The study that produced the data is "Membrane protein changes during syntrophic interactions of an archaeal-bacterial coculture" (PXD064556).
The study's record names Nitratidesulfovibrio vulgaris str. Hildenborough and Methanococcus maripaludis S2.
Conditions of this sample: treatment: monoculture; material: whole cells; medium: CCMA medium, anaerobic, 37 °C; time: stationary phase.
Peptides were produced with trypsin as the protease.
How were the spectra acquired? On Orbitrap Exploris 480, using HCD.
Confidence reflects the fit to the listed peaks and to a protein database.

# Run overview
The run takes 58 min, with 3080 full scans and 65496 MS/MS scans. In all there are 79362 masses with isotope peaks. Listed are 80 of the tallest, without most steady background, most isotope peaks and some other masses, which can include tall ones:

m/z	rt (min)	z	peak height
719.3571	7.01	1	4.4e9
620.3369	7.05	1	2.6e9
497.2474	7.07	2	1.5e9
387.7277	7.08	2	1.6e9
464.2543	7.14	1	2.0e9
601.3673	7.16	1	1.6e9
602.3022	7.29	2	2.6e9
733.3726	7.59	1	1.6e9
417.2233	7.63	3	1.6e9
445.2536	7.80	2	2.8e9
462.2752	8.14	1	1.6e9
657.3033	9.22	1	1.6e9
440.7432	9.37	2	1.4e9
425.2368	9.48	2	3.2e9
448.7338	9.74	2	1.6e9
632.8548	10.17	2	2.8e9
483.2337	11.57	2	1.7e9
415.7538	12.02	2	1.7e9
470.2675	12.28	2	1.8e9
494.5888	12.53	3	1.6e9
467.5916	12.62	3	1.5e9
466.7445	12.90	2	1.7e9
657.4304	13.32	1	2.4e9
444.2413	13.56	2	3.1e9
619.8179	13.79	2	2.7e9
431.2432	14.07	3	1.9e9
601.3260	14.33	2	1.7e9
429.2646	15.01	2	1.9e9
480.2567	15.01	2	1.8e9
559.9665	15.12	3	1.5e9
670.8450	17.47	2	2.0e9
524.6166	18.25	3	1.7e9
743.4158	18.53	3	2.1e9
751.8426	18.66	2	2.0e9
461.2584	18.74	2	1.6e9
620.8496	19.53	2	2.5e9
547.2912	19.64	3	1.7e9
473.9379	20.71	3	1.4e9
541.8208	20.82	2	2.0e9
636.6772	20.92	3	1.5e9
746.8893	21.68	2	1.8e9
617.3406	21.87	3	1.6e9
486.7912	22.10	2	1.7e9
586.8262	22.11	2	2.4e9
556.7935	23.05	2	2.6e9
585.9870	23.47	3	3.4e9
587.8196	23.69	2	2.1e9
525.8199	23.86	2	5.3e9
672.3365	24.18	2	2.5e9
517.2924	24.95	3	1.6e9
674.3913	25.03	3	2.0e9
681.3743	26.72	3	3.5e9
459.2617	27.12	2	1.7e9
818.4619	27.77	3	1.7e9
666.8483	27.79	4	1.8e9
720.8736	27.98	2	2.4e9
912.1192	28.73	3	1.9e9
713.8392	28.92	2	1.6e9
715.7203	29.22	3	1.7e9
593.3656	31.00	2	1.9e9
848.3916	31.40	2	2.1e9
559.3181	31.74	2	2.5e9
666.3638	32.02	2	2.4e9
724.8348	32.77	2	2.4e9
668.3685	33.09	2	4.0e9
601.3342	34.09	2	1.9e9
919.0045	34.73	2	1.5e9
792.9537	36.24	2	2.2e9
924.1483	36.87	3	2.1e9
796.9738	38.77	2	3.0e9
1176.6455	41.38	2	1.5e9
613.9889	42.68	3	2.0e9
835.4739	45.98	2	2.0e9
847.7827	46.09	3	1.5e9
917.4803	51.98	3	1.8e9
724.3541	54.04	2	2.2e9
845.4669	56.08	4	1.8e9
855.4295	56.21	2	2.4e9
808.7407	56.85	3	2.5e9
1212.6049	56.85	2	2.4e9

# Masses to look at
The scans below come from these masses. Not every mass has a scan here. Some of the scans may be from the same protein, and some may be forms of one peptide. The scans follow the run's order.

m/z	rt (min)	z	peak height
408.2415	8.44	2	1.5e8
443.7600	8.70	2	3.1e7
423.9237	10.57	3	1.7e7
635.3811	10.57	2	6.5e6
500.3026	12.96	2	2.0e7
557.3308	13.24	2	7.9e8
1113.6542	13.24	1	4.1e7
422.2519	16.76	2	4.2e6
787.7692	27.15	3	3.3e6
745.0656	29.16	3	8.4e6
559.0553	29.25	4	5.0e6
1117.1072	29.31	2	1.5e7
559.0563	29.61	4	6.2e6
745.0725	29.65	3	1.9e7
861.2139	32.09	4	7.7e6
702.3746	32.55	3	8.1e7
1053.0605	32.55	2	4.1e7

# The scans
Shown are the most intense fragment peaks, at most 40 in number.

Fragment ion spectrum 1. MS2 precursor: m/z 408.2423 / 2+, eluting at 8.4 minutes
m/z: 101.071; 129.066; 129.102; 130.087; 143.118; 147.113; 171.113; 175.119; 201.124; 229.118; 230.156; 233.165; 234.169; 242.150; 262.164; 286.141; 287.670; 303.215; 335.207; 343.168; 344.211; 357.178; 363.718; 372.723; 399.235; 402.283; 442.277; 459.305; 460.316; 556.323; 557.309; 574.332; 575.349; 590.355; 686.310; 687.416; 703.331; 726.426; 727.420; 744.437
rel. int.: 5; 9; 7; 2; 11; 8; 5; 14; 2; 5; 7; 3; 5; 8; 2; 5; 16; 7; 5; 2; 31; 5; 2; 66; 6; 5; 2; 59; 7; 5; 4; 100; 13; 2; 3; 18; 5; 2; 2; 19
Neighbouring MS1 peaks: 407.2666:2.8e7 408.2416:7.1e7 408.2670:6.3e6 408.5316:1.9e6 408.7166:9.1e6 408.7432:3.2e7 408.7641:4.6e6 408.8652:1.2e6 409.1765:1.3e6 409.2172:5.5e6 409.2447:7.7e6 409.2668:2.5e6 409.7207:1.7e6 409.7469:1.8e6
Best candidate: AGLDGVKR
Match confidence: near certain
Peak assignments:
mz,ion
101.071,a2
129.066,b2
143.118,GL-28 internal
171.113,GL internal
175.119,y1
201.124,LD-28 internal
229.118,LD internal
230.156,y4(2+)
242.150,b3
286.141,GLD internal
287.670,y5(2+)
303.215,y2
335.207,y6-18(2+)
344.211,y6(2+)
357.178,b4
363.718,y7-18(2+)
372.723,y7(2+)
399.235,precursor-18(2+)
402.283,y3
442.277,y4-17
459.305,y4
556.323,y5-18
557.309,y5-17
574.332,y5
687.416,y6
726.426,y7-18
744.437,y7

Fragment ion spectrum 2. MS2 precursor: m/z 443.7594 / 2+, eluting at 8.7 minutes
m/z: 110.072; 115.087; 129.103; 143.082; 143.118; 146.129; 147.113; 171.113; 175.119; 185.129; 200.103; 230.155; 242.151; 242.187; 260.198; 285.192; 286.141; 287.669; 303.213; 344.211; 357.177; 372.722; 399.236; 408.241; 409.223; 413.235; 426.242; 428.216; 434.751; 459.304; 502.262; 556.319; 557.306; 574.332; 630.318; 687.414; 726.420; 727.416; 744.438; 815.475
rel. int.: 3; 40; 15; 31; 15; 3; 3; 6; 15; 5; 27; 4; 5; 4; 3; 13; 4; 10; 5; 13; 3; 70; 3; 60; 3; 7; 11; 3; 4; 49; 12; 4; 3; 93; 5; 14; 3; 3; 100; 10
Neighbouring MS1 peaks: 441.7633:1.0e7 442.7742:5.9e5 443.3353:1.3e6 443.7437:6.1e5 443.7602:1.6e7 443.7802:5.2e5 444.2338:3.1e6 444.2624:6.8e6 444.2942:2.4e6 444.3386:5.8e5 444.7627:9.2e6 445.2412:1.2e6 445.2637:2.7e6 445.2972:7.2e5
Compared with scan 1, this peptide measures about 71.03 Da heavier. Recurring here: that scan's y4, y4(2+), y5, y5(2+), y6, y6(2+), y7 and y7(2+). Shifted by that mass: that scan's b2 to 200.103 (b3 here), b4 to 428.216 (b5 here).
Best candidate: AAGLDGVKR
Match confidence: near certain
Peak assignments:
mz,ion
115.087,a2
143.082,b2
143.118,GL-28 internal
171.113,GL internal
175.119,y1
200.103,b3
230.155,y4(2+)
242.151,AGL internal
285.192,GVK internal
286.141,GLD internal
287.669,y5(2+)
303.213,y2
344.211,y6(2+)
357.177,AGLD internal
372.722,y7(2+)
399.236,y8-18(2+)
408.241,y8(2+)
428.216,b5
434.751,precursor-18(2+)
459.304,y4
556.319,y5-18
557.306,y5-17
574.332,y5
687.414,y6
726.420,y7-18
727.416,y7-17
744.438,y7
815.475,y8

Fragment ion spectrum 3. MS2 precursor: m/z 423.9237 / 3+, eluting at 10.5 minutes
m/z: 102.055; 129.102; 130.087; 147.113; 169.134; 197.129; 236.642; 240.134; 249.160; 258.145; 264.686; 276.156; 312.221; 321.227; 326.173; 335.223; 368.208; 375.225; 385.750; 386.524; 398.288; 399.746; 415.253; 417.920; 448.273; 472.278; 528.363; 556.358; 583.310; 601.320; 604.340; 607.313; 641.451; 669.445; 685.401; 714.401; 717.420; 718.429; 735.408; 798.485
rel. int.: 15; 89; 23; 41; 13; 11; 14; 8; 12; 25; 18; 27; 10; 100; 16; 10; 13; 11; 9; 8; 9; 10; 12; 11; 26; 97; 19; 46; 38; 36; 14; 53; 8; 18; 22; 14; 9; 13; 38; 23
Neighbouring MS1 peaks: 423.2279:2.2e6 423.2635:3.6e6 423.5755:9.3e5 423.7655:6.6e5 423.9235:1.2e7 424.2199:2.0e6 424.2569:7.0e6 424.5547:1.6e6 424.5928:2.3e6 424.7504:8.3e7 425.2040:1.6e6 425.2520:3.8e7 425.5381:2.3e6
Best candidate: RKLSAIEPVEK
Match confidence: near certain
Peak assignments:
mz,ion
102.055,immonium E
129.102,y1-18
130.087,y1-17
147.113,y1
169.134,PV-28 internal
197.129,PV internal
236.642,y4(2+)
258.145,y2-18
276.156,y2
326.173,EPV internal
335.223,b6(2+)
375.225,y3
398.288,b3
399.746,b7(2+)
417.920,precursor-18(3+)
448.273,b8(2+)
472.278,y4
528.363,a5
556.358,b5
583.310,y5-18
601.320,y5
641.451,a6
669.445,b6
714.401,y6
798.485,b7

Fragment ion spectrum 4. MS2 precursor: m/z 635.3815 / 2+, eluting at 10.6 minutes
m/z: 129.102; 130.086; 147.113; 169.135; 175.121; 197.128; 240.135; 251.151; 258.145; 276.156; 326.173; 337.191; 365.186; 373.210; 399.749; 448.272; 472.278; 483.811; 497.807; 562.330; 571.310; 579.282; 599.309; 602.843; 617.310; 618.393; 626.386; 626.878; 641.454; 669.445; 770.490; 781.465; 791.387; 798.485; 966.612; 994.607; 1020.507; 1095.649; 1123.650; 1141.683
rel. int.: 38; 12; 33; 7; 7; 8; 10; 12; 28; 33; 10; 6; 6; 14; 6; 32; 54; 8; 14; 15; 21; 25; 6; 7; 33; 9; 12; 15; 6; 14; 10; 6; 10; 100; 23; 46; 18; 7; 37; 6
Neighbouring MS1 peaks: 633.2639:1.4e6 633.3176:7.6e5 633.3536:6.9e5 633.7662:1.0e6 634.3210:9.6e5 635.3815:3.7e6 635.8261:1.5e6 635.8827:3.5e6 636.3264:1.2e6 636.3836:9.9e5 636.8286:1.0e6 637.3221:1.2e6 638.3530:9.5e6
The same neutral mass as scan 3, at another charge and at about the same time. Shared peaks include that scan's b6, b7, b7(2+), b8(2+), y1, y2 and y4.
Best candidate: RKLSAIEPVEK
Match confidence: near certain
Peak assignments:
mz,ion
129.102,y1-18
130.086,y1-17
147.113,y1
169.135,PV-28 internal
197.128,PV internal
258.145,y2-18
276.156,y2
326.173,EPV internal
399.749,b7(2+)
448.272,b8(2+)
472.278,y4
497.807,b9(2+)
562.330,b10(2+)
669.445,b6
770.490,a7
781.465,b7-17
798.485,b7
966.612,a9
994.607,b9
1095.649,y10-18
1123.650,b10

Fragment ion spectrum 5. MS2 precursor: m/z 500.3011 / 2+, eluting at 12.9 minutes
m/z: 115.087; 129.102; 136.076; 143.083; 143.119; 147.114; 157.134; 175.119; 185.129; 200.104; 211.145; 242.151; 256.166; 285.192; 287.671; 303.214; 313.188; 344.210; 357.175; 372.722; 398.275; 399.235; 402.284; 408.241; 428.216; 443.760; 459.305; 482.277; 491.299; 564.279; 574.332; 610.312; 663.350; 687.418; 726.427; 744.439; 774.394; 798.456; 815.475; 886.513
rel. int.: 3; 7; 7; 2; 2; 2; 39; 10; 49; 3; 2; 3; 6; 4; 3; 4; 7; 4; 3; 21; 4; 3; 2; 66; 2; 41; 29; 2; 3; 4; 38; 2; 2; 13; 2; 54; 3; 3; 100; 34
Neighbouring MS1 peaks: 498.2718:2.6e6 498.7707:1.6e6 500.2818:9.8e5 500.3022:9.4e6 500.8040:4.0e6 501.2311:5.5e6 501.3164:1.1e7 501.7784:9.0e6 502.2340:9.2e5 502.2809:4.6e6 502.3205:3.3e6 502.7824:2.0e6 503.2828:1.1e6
Relative to scan 2, this peptide measures about 113.08 Da heavier. The peaks in common include that scan's y5, y5(2+), y6, y6(2+), y7, y7(2+), y8 and y8(2+). Shifted by that mass: that scan's b2 to 256.166 (b3 here), b3 to 313.188 (b4 here).
Best candidate: LAAGLDGVKR
Match confidence: near certain
Peak assignments:
mz,ion
115.087,AA-28 internal
143.083,AA internal
157.134,a2
175.119,y1
185.129,b2
200.104,AAG internal
242.151,AGL internal
256.166,b3
285.192,a4
287.671,y5(2+)
303.214,y2
313.188,b4
344.210,y6(2+)
357.175,AGLD internal
372.722,y7(2+)
399.235,y8-18(2+)
402.284,y3
408.241,y8(2+)
443.760,y9(2+)
459.305,y4
491.299,precursor-18(2+)
574.332,y5
687.418,y6
726.427,y7-18
744.439,y7
798.456,y8-17
815.475,y8
886.513,y9

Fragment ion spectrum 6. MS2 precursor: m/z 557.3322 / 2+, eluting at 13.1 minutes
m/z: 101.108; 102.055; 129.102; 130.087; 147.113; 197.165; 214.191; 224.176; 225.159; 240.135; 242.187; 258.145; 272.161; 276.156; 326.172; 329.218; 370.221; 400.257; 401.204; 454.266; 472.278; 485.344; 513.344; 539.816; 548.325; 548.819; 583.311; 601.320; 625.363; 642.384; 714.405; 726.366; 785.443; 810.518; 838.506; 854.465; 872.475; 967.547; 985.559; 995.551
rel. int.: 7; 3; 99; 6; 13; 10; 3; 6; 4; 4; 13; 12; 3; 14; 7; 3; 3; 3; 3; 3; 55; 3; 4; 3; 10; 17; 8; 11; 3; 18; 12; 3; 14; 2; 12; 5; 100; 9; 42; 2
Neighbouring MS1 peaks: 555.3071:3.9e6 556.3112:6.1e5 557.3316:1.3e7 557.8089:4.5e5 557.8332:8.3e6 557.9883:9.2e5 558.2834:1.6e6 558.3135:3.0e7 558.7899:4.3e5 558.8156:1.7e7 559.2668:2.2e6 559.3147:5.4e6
Relative to scan 4, this peptide measures about 156.10 Da lighter. The peaks in common include scan 4's y1, y2 and y4. Moved by the same mass, divided by the ion's charge: scan 4's b6 to 513.344 (b5 here), b7 to 642.384 (b6 here), b8(2+) to 370.221 (b7(2+) here), b9 to 838.506 (b8 here), b10 to 967.547 (b9 here).
Best candidate: KLSAIEPVEK
Match confidence: near certain
Peak assignments:
mz,ion
101.108,a1
102.055,immonium E
129.102,y1-18
130.087,y1-17
147.113,y1
214.191,a2
224.176,b2-18
225.159,b2-17
242.187,b2
258.145,y2-18
272.161,LSA internal
276.156,y2
326.172,EPV internal
329.218,b3
370.221,b7(2+)
400.257,b4
401.204,SAIE internal
454.266,y4-18
472.278,y4
485.344,a5
513.344,b5
548.325,precursor-18(2+)
548.819,precursor-17(2+)
583.311,y5-18
601.320,y5
625.363,b6-17
642.384,b6
714.405,y6
785.443,y7
838.506,b8
854.465,y8-18
872.475,y8
967.547,b9
985.559,y9

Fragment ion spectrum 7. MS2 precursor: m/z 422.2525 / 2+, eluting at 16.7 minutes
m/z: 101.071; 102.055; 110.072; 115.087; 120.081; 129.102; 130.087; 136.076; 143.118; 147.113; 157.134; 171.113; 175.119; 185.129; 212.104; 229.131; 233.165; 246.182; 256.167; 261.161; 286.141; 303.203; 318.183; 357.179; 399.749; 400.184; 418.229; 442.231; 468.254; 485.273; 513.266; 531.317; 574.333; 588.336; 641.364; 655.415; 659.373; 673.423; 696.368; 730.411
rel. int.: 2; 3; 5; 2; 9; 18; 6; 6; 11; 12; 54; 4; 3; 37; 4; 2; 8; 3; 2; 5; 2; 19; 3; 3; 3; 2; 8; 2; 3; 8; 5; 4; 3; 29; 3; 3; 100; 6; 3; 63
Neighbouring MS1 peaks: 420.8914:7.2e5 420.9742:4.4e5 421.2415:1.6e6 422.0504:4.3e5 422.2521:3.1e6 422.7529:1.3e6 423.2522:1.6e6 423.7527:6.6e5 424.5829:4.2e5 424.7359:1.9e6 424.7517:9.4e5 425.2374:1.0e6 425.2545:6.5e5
Relative to scan 5, this peptide measures about 156.10 Da lighter. The peaks in common include scan 5's b2 and b3. Shifted by that mass: that scan's y2 to 147.113 (y1 here), y3 to 246.182 (y2 here), y4 to 303.203 (y3 here), y5 to 418.229 (y4 here), y6 to 531.317 (y5 here).
Best candidate: LAAGLDGVK
Match confidence: near certain
Peak assignments:
mz,ion
129.102,y1-18
130.087,y1-17
143.118,GL-28 internal
147.113,y1
157.134,a2
171.113,GL internal
185.129,b2
246.182,y2
256.167,b3
286.141,GLD internal
303.203,y3
357.179,AGLD internal
418.229,y4
531.317,y5
588.336,y6
641.364,y7-18
659.373,y7
730.411,y8

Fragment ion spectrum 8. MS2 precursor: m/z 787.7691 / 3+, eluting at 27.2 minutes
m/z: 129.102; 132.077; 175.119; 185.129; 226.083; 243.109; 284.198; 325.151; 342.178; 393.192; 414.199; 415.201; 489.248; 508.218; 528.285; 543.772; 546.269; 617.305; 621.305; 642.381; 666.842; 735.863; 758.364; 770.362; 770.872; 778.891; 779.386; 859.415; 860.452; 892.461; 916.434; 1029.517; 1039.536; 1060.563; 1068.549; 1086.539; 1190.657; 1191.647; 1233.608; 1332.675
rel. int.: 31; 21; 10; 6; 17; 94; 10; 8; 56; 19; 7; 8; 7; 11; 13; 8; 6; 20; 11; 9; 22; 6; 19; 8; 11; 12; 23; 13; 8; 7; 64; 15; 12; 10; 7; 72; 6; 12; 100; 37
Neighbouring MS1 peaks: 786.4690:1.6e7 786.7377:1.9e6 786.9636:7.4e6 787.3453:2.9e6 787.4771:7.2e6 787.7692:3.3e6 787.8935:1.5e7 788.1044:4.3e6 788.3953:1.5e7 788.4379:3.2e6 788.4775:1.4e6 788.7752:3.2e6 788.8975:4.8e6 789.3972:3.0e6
Best candidate: KLSAIEPVEKNIFAMSEAQKK
Match confidence: toss-up
Peak assignments:
mz,ion
129.102,y1-18
642.381,b6
860.452,y15(2+)
892.461,y8
1039.536,y9
1060.563,y19(2+)
Probably co-isolated: NQVFGLGTHLDSMR/2 at m/z 787.89, with y1 175.119, b2 243.109, b3 342.178, y3 393.192, b4 489.248, y4 508.218, b5 546.269, y5 621.305, y6 758.364, y7 859.415, y8 916.434, y9 1029.517, y10 1086.539, y11 1233.608, y12 1332.675

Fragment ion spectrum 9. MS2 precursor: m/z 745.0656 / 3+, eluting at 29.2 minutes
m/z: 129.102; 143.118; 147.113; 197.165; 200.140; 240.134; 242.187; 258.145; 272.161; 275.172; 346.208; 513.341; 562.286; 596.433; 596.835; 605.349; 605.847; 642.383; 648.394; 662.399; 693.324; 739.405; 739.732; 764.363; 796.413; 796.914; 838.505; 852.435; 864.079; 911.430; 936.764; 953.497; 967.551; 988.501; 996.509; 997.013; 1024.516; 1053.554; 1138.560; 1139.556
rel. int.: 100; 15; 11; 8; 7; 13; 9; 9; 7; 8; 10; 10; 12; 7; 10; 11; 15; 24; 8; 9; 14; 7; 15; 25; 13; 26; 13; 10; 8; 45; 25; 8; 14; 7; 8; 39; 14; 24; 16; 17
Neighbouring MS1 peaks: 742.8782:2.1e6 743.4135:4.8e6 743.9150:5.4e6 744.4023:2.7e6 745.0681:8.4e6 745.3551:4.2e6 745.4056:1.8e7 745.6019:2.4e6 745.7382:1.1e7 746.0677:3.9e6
Compared with scan 6, this peptide measures about 1119.53 Da heavier. Recurring here: that scan's b2, b5, b6, b8, b9 and y1.
Best candidate: KLSAIEPVEKNIFAMSEAQK
Match confidence: very likely
Peak assignments:
mz,ion
129.102,y1-18
147.113,y1
242.187,b2
258.145,y2-17
272.161,LSA internal
275.172,y2
346.208,y3
513.341,b5
562.286,y5
596.835,b11-17(2+)
605.349,b11(2+)
605.847,b11(2+) iso1
642.383,b6
693.324,y6
764.363,y7
796.413,y14(2+)
796.914,y14(2+) iso1
838.505,b8
911.430,y8
967.551,b9
996.509,y18(2+)
1024.516,y9
1138.560,y10
1139.556,y10 iso1

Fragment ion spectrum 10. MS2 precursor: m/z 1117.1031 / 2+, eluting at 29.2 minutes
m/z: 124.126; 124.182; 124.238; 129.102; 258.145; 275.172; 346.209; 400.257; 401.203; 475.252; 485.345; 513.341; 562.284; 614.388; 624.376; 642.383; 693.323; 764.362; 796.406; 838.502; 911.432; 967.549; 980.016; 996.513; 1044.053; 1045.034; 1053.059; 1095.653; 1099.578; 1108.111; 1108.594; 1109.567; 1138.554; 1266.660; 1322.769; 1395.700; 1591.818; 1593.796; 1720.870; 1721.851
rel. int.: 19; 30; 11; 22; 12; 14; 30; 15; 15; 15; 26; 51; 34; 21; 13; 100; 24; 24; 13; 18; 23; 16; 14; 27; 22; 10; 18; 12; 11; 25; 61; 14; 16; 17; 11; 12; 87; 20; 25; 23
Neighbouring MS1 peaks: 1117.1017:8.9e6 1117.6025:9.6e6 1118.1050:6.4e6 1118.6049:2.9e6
Same neutral mass as scan 9, in a different charge state and at about the same time. The peaks in common include scan 9's y3, y5, y6, y7, y8, y10, y14(2+) and y18(2+).
Best candidate: KLSAIEPVEKNIFAMSEAQK
Match confidence: near certain
Peak assignments:
mz,ion
129.102,y1-18
258.145,y2-17
275.172,y2
346.209,y3
400.257,b4
401.203,SAIE internal
475.252,y4
485.345,a5
513.341,b5
562.284,y5
614.388,a6
624.376,b6-18
642.383,b6
693.323,y6
764.362,y7
796.406,y14(2+)
838.502,b8
911.432,y8
967.549,b9
980.016,b18(2+)
996.513,y18(2+)
1044.053,b19(2+)
1053.059,y19(2+)
1095.653,b10
1108.594,precursor-17(2+)
1138.554,y10
1266.660,y11
1322.769,b12
1395.700,y12
1591.818,y14
1720.870,y15

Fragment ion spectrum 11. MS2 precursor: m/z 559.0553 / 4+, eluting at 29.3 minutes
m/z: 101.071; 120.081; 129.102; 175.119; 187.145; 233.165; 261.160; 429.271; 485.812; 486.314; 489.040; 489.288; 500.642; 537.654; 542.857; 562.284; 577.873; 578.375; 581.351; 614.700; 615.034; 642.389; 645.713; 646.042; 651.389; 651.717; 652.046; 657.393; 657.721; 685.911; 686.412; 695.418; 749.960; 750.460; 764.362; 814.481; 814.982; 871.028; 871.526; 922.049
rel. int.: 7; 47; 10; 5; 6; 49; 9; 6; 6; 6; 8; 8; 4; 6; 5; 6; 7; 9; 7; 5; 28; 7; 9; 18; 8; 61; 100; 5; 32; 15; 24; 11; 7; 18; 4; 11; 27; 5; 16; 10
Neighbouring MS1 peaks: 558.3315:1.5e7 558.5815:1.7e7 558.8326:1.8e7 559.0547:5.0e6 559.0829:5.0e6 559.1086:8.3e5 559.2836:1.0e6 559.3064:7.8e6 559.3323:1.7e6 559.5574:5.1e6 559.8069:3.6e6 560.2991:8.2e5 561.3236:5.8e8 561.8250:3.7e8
Same neutral mass as scan 10, at another charge and at about the same time. The peaks in common include scan 10's b6, y5 and y7.
Best candidate: KLSAIEPVEKNIFAMSEAQK
Match confidence: toss-up
Peak assignments:
mz,ion
101.071,immonium Q
120.081,immonium F
129.102,y1-18
562.284,y5
642.389,b6
764.362,y7

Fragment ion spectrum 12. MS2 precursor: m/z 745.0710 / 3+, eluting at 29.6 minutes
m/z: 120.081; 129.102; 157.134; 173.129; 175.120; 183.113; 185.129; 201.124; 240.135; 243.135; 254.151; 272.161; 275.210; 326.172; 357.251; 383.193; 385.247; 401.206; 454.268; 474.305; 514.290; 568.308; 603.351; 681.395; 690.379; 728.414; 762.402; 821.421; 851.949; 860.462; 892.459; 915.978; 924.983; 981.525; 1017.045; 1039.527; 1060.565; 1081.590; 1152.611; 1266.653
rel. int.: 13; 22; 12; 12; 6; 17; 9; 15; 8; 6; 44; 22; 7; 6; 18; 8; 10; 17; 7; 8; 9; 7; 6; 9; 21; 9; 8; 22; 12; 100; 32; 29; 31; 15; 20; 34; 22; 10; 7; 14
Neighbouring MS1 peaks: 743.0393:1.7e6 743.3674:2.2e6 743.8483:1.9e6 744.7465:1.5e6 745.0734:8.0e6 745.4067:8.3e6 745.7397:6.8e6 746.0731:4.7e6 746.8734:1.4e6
Best candidate: LSAIEPVEKNIFAMSEAQKK
Match confidence: near certain
Peak assignments:
mz,ion
120.081,immonium F
129.102,y1-18
157.134,AI-28 internal
173.129,a2
183.113,b2-18
185.129,AI internal
201.124,b2
243.135,IE internal
254.151,b3-18
272.161,b3
275.210,y2
326.172,EPV internal
357.251,a4
385.247,b4
401.206,SAIE internal
454.268,PVEK internal
474.305,y4
514.290,b5
568.308,PVEKN internal
603.351,y5
681.395,PVEKNI internal
690.379,y6
762.402,y13(2+)
821.421,y7
851.949,y15-17(2+)
860.462,y15(2+)
892.459,y8
915.978,b17(2+)
924.983,y16(2+)
981.525,y17(2+)
1017.045,y18(2+)
1039.527,y9
1060.565,y19(2+)
1081.590,b10
1152.611,y10
1266.653,y11

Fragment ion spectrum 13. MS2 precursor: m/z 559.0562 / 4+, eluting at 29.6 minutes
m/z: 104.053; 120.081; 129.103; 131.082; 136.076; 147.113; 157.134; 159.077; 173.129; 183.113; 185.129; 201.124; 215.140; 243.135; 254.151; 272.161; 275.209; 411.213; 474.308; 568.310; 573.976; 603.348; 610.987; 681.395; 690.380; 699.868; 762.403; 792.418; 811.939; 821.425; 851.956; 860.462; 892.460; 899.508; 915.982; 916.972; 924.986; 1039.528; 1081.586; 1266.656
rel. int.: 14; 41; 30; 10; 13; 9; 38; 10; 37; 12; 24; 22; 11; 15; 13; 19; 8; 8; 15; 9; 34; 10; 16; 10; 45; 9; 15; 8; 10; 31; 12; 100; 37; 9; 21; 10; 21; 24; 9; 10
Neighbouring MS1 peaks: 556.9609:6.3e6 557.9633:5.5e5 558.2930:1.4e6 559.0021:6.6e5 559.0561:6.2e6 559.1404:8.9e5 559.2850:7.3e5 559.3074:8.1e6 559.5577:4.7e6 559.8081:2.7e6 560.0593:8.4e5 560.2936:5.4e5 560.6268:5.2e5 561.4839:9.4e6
Same neutral mass as scan 12, at another charge and at about the same time. Recurring here: scan 12's y6, y7, y8, y9, y11, y13(2+), y15(2+) and y16(2+).
Best candidate: LSAIEPVEKNIFAMSEAQKK
Match confidence: near certain
Peak assignments:
mz,ion
104.053,immonium M
120.081,immonium F
129.103,y1-18
131.082,SA-28 internal
147.113,y1
157.134,AI-28 internal
159.077,SA internal
173.129,a2
183.113,b2-18
185.129,AI internal
201.124,b2
215.140,IE-28 internal
243.135,IE internal
254.151,b3-18
272.161,b3
275.209,y2
411.213,y7(2+)
474.308,y4
568.310,PVEKN internal
573.976,y15(3+)
603.348,y5
681.395,PVEKNI internal
690.380,y6
762.403,y13(2+)
811.939,y14(2+)
821.425,y7
851.956,y15-17(2+)
860.462,y15(2+)
892.460,y8
915.982,b17(2+)
924.986,y16(2+)
1039.528,y9
1081.586,b10
1266.656,y11

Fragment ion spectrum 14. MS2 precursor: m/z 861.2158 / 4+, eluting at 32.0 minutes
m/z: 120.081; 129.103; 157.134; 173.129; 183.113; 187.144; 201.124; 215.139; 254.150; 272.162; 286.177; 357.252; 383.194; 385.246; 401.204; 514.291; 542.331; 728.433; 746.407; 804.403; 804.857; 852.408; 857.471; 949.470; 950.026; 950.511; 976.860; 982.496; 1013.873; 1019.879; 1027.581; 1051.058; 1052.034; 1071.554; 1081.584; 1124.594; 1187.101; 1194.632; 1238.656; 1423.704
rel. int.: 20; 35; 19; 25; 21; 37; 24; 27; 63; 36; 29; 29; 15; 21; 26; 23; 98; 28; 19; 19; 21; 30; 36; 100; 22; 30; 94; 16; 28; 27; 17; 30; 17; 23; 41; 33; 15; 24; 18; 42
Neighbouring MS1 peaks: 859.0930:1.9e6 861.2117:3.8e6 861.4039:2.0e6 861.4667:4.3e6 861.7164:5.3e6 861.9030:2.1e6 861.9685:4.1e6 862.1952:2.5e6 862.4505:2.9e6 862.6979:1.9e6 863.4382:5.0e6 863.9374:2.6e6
Relative to scan 13, this peptide measures about 1208.64 Da heavier. Recurring here: scan 13's b2, b3 and b10. Shifted by that mass, divided by the ion's charge: scan 13's y15(3+) to 976.860 (y27(3+) here).
Best candidate: LSAIEPVEKNIFAMSEAQKKAEGIESVPANLK
Match confidence: very likely
Peak assignments:
mz,ion
120.081,immonium F
129.103,y1-18
173.129,a2
183.113,b2-18
201.124,b2
254.150,b3-18
272.162,b3
357.252,a4
385.246,b4
401.204,SAIE internal
514.291,b5
542.331,y5
728.433,y7
857.471,y8
950.026,y18(2+)
950.511,b9-17
976.860,y27(3+)
1019.879,y28(3+)
1027.581,y10
1051.058,y20(2+)
1081.584,b10
1124.594,y21(2+)

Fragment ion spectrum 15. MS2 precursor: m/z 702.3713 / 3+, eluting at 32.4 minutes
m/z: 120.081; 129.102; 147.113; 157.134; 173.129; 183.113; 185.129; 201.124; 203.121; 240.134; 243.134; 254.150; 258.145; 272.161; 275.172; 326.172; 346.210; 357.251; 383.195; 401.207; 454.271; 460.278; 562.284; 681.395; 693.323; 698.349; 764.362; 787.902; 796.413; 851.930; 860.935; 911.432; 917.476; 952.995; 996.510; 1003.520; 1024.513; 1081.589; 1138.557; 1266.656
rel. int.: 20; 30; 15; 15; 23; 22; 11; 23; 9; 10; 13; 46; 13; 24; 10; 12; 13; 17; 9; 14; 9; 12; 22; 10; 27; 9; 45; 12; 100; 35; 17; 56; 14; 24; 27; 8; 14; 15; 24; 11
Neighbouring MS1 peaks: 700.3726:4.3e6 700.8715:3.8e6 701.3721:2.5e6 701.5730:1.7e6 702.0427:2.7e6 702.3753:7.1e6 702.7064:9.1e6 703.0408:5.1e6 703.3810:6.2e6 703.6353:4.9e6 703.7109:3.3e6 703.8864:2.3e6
Against scan 9, the neutral mass is about 128.08 Da lighter. Recurring here: that scan's y5, y6, y7, y8, y9, y10, y14(2+) and y18(2+).
Best candidate: LSAIEPVEKNIFAMSEAQK
Match confidence: near certain
Peak assignments:
mz,ion
120.081,immonium F
129.102,y1-18
147.113,y1
157.134,AI-28 internal
173.129,a2
183.113,b2-18
185.129,AI internal
201.124,b2
243.134,IE internal
254.150,b3-18
258.145,y2-17
272.161,b3
275.172,y2
326.172,EPV internal
346.210,y3
401.207,SAIE internal
562.284,y5
681.395,PVEKNI internal
693.323,y6
698.349,y12(2+)
764.362,y7
787.902,y14-17(2+)
796.413,y14(2+)
851.930,y15-18(2+)
860.935,y15(2+)
911.432,y8
917.476,y16(2+)
952.995,y17(2+)
996.510,y18(2+)
1024.513,y9
1081.589,b10
1138.557,y10
1266.656,y11

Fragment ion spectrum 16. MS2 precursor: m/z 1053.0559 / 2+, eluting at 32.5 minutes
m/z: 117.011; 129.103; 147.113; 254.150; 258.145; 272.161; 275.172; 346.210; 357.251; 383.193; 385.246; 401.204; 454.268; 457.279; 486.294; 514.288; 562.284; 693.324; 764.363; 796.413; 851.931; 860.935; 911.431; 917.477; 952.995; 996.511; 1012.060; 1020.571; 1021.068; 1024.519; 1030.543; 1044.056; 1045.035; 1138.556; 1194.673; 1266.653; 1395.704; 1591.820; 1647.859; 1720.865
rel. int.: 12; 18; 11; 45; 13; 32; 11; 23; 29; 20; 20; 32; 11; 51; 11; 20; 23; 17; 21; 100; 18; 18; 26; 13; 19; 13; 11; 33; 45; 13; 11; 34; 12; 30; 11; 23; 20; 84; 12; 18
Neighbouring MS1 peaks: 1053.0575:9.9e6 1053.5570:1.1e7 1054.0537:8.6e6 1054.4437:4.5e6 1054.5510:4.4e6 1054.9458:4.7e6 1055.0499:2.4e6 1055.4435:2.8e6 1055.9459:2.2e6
Same neutral mass as scan 15, in a different charge state and at about the same time. Recurring here: that scan's y9, y10, y11, y14(2+), y15(2+), y16(2+), y17(2+) and y18(2+).
Best candidate: LSAIEPVEKNIFAMSEAQK
Match confidence: near certain
Peak assignments:
mz,ion
129.103,y1-18
147.113,y1
254.150,b3-18
258.145,y2-17
272.161,b3
275.172,y2
346.210,y3
357.251,a4
385.246,b4
401.204,SAIE internal
454.268,PVEK internal
486.294,a5
514.288,b5
562.284,y5
693.324,y6
764.363,y7
796.413,y14(2+)
851.931,y15-18(2+)
860.935,y15(2+)
911.431,y8
917.477,y16(2+)
952.995,y17(2+)
996.511,y18(2+)
1024.519,y9
1044.056,precursor-18(2+)
1138.556,y10
1194.673,b11
1266.653,y11
1395.704,y12
1591.820,y14
1720.865,y15

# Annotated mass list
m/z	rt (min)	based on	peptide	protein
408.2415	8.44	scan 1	AGLDGVKR	glnA
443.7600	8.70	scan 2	AAGLDGVKR	glnA
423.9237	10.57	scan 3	RKLSAIEPVEK	glnA
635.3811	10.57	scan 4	RKLSAIEPVEK	glnA
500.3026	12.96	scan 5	LAAGLDGVKR	glnA
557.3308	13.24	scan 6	KLSAIEPVEK	glnA
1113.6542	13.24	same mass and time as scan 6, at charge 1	KLSAIEPVEK	glnA
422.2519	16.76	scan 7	LAAGLDGVK	glnA
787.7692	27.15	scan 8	KLSAIEPVEKNIFAMSEAQKK (uncertain)	glnA, if the peptide is right
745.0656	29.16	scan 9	KLSAIEPVEKNIFAMSEAQK	glnA
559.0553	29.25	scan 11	KLSAIEPVEKNIFAMSEAQK (uncertain)	glnA, if the peptide is right
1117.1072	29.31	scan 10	KLSAIEPVEKNIFAMSEAQK	glnA
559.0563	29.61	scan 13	LSAIEPVEKNIFAMSEAQKK	glnA
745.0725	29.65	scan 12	LSAIEPVEKNIFAMSEAQKK	glnA
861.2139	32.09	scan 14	LSAIEPVEKNIFAMSEAQKKAEGIESVPANLK	glnA
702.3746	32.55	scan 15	LSAIEPVEKNIFAMSEAQK	glnA
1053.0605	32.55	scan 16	LSAIEPVEKNIFAMSEAQK	glnA

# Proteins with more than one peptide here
- Scans 1, 2, 3, 4, 5, 6, 7, 9, 10, 12, 13, 14, 15 and 16: 10 peptides of Glutamine synthetase (glnA, O59648). These scans cover residues 354-396 of its 446 residues. Scans 8 and 11 may belong here too.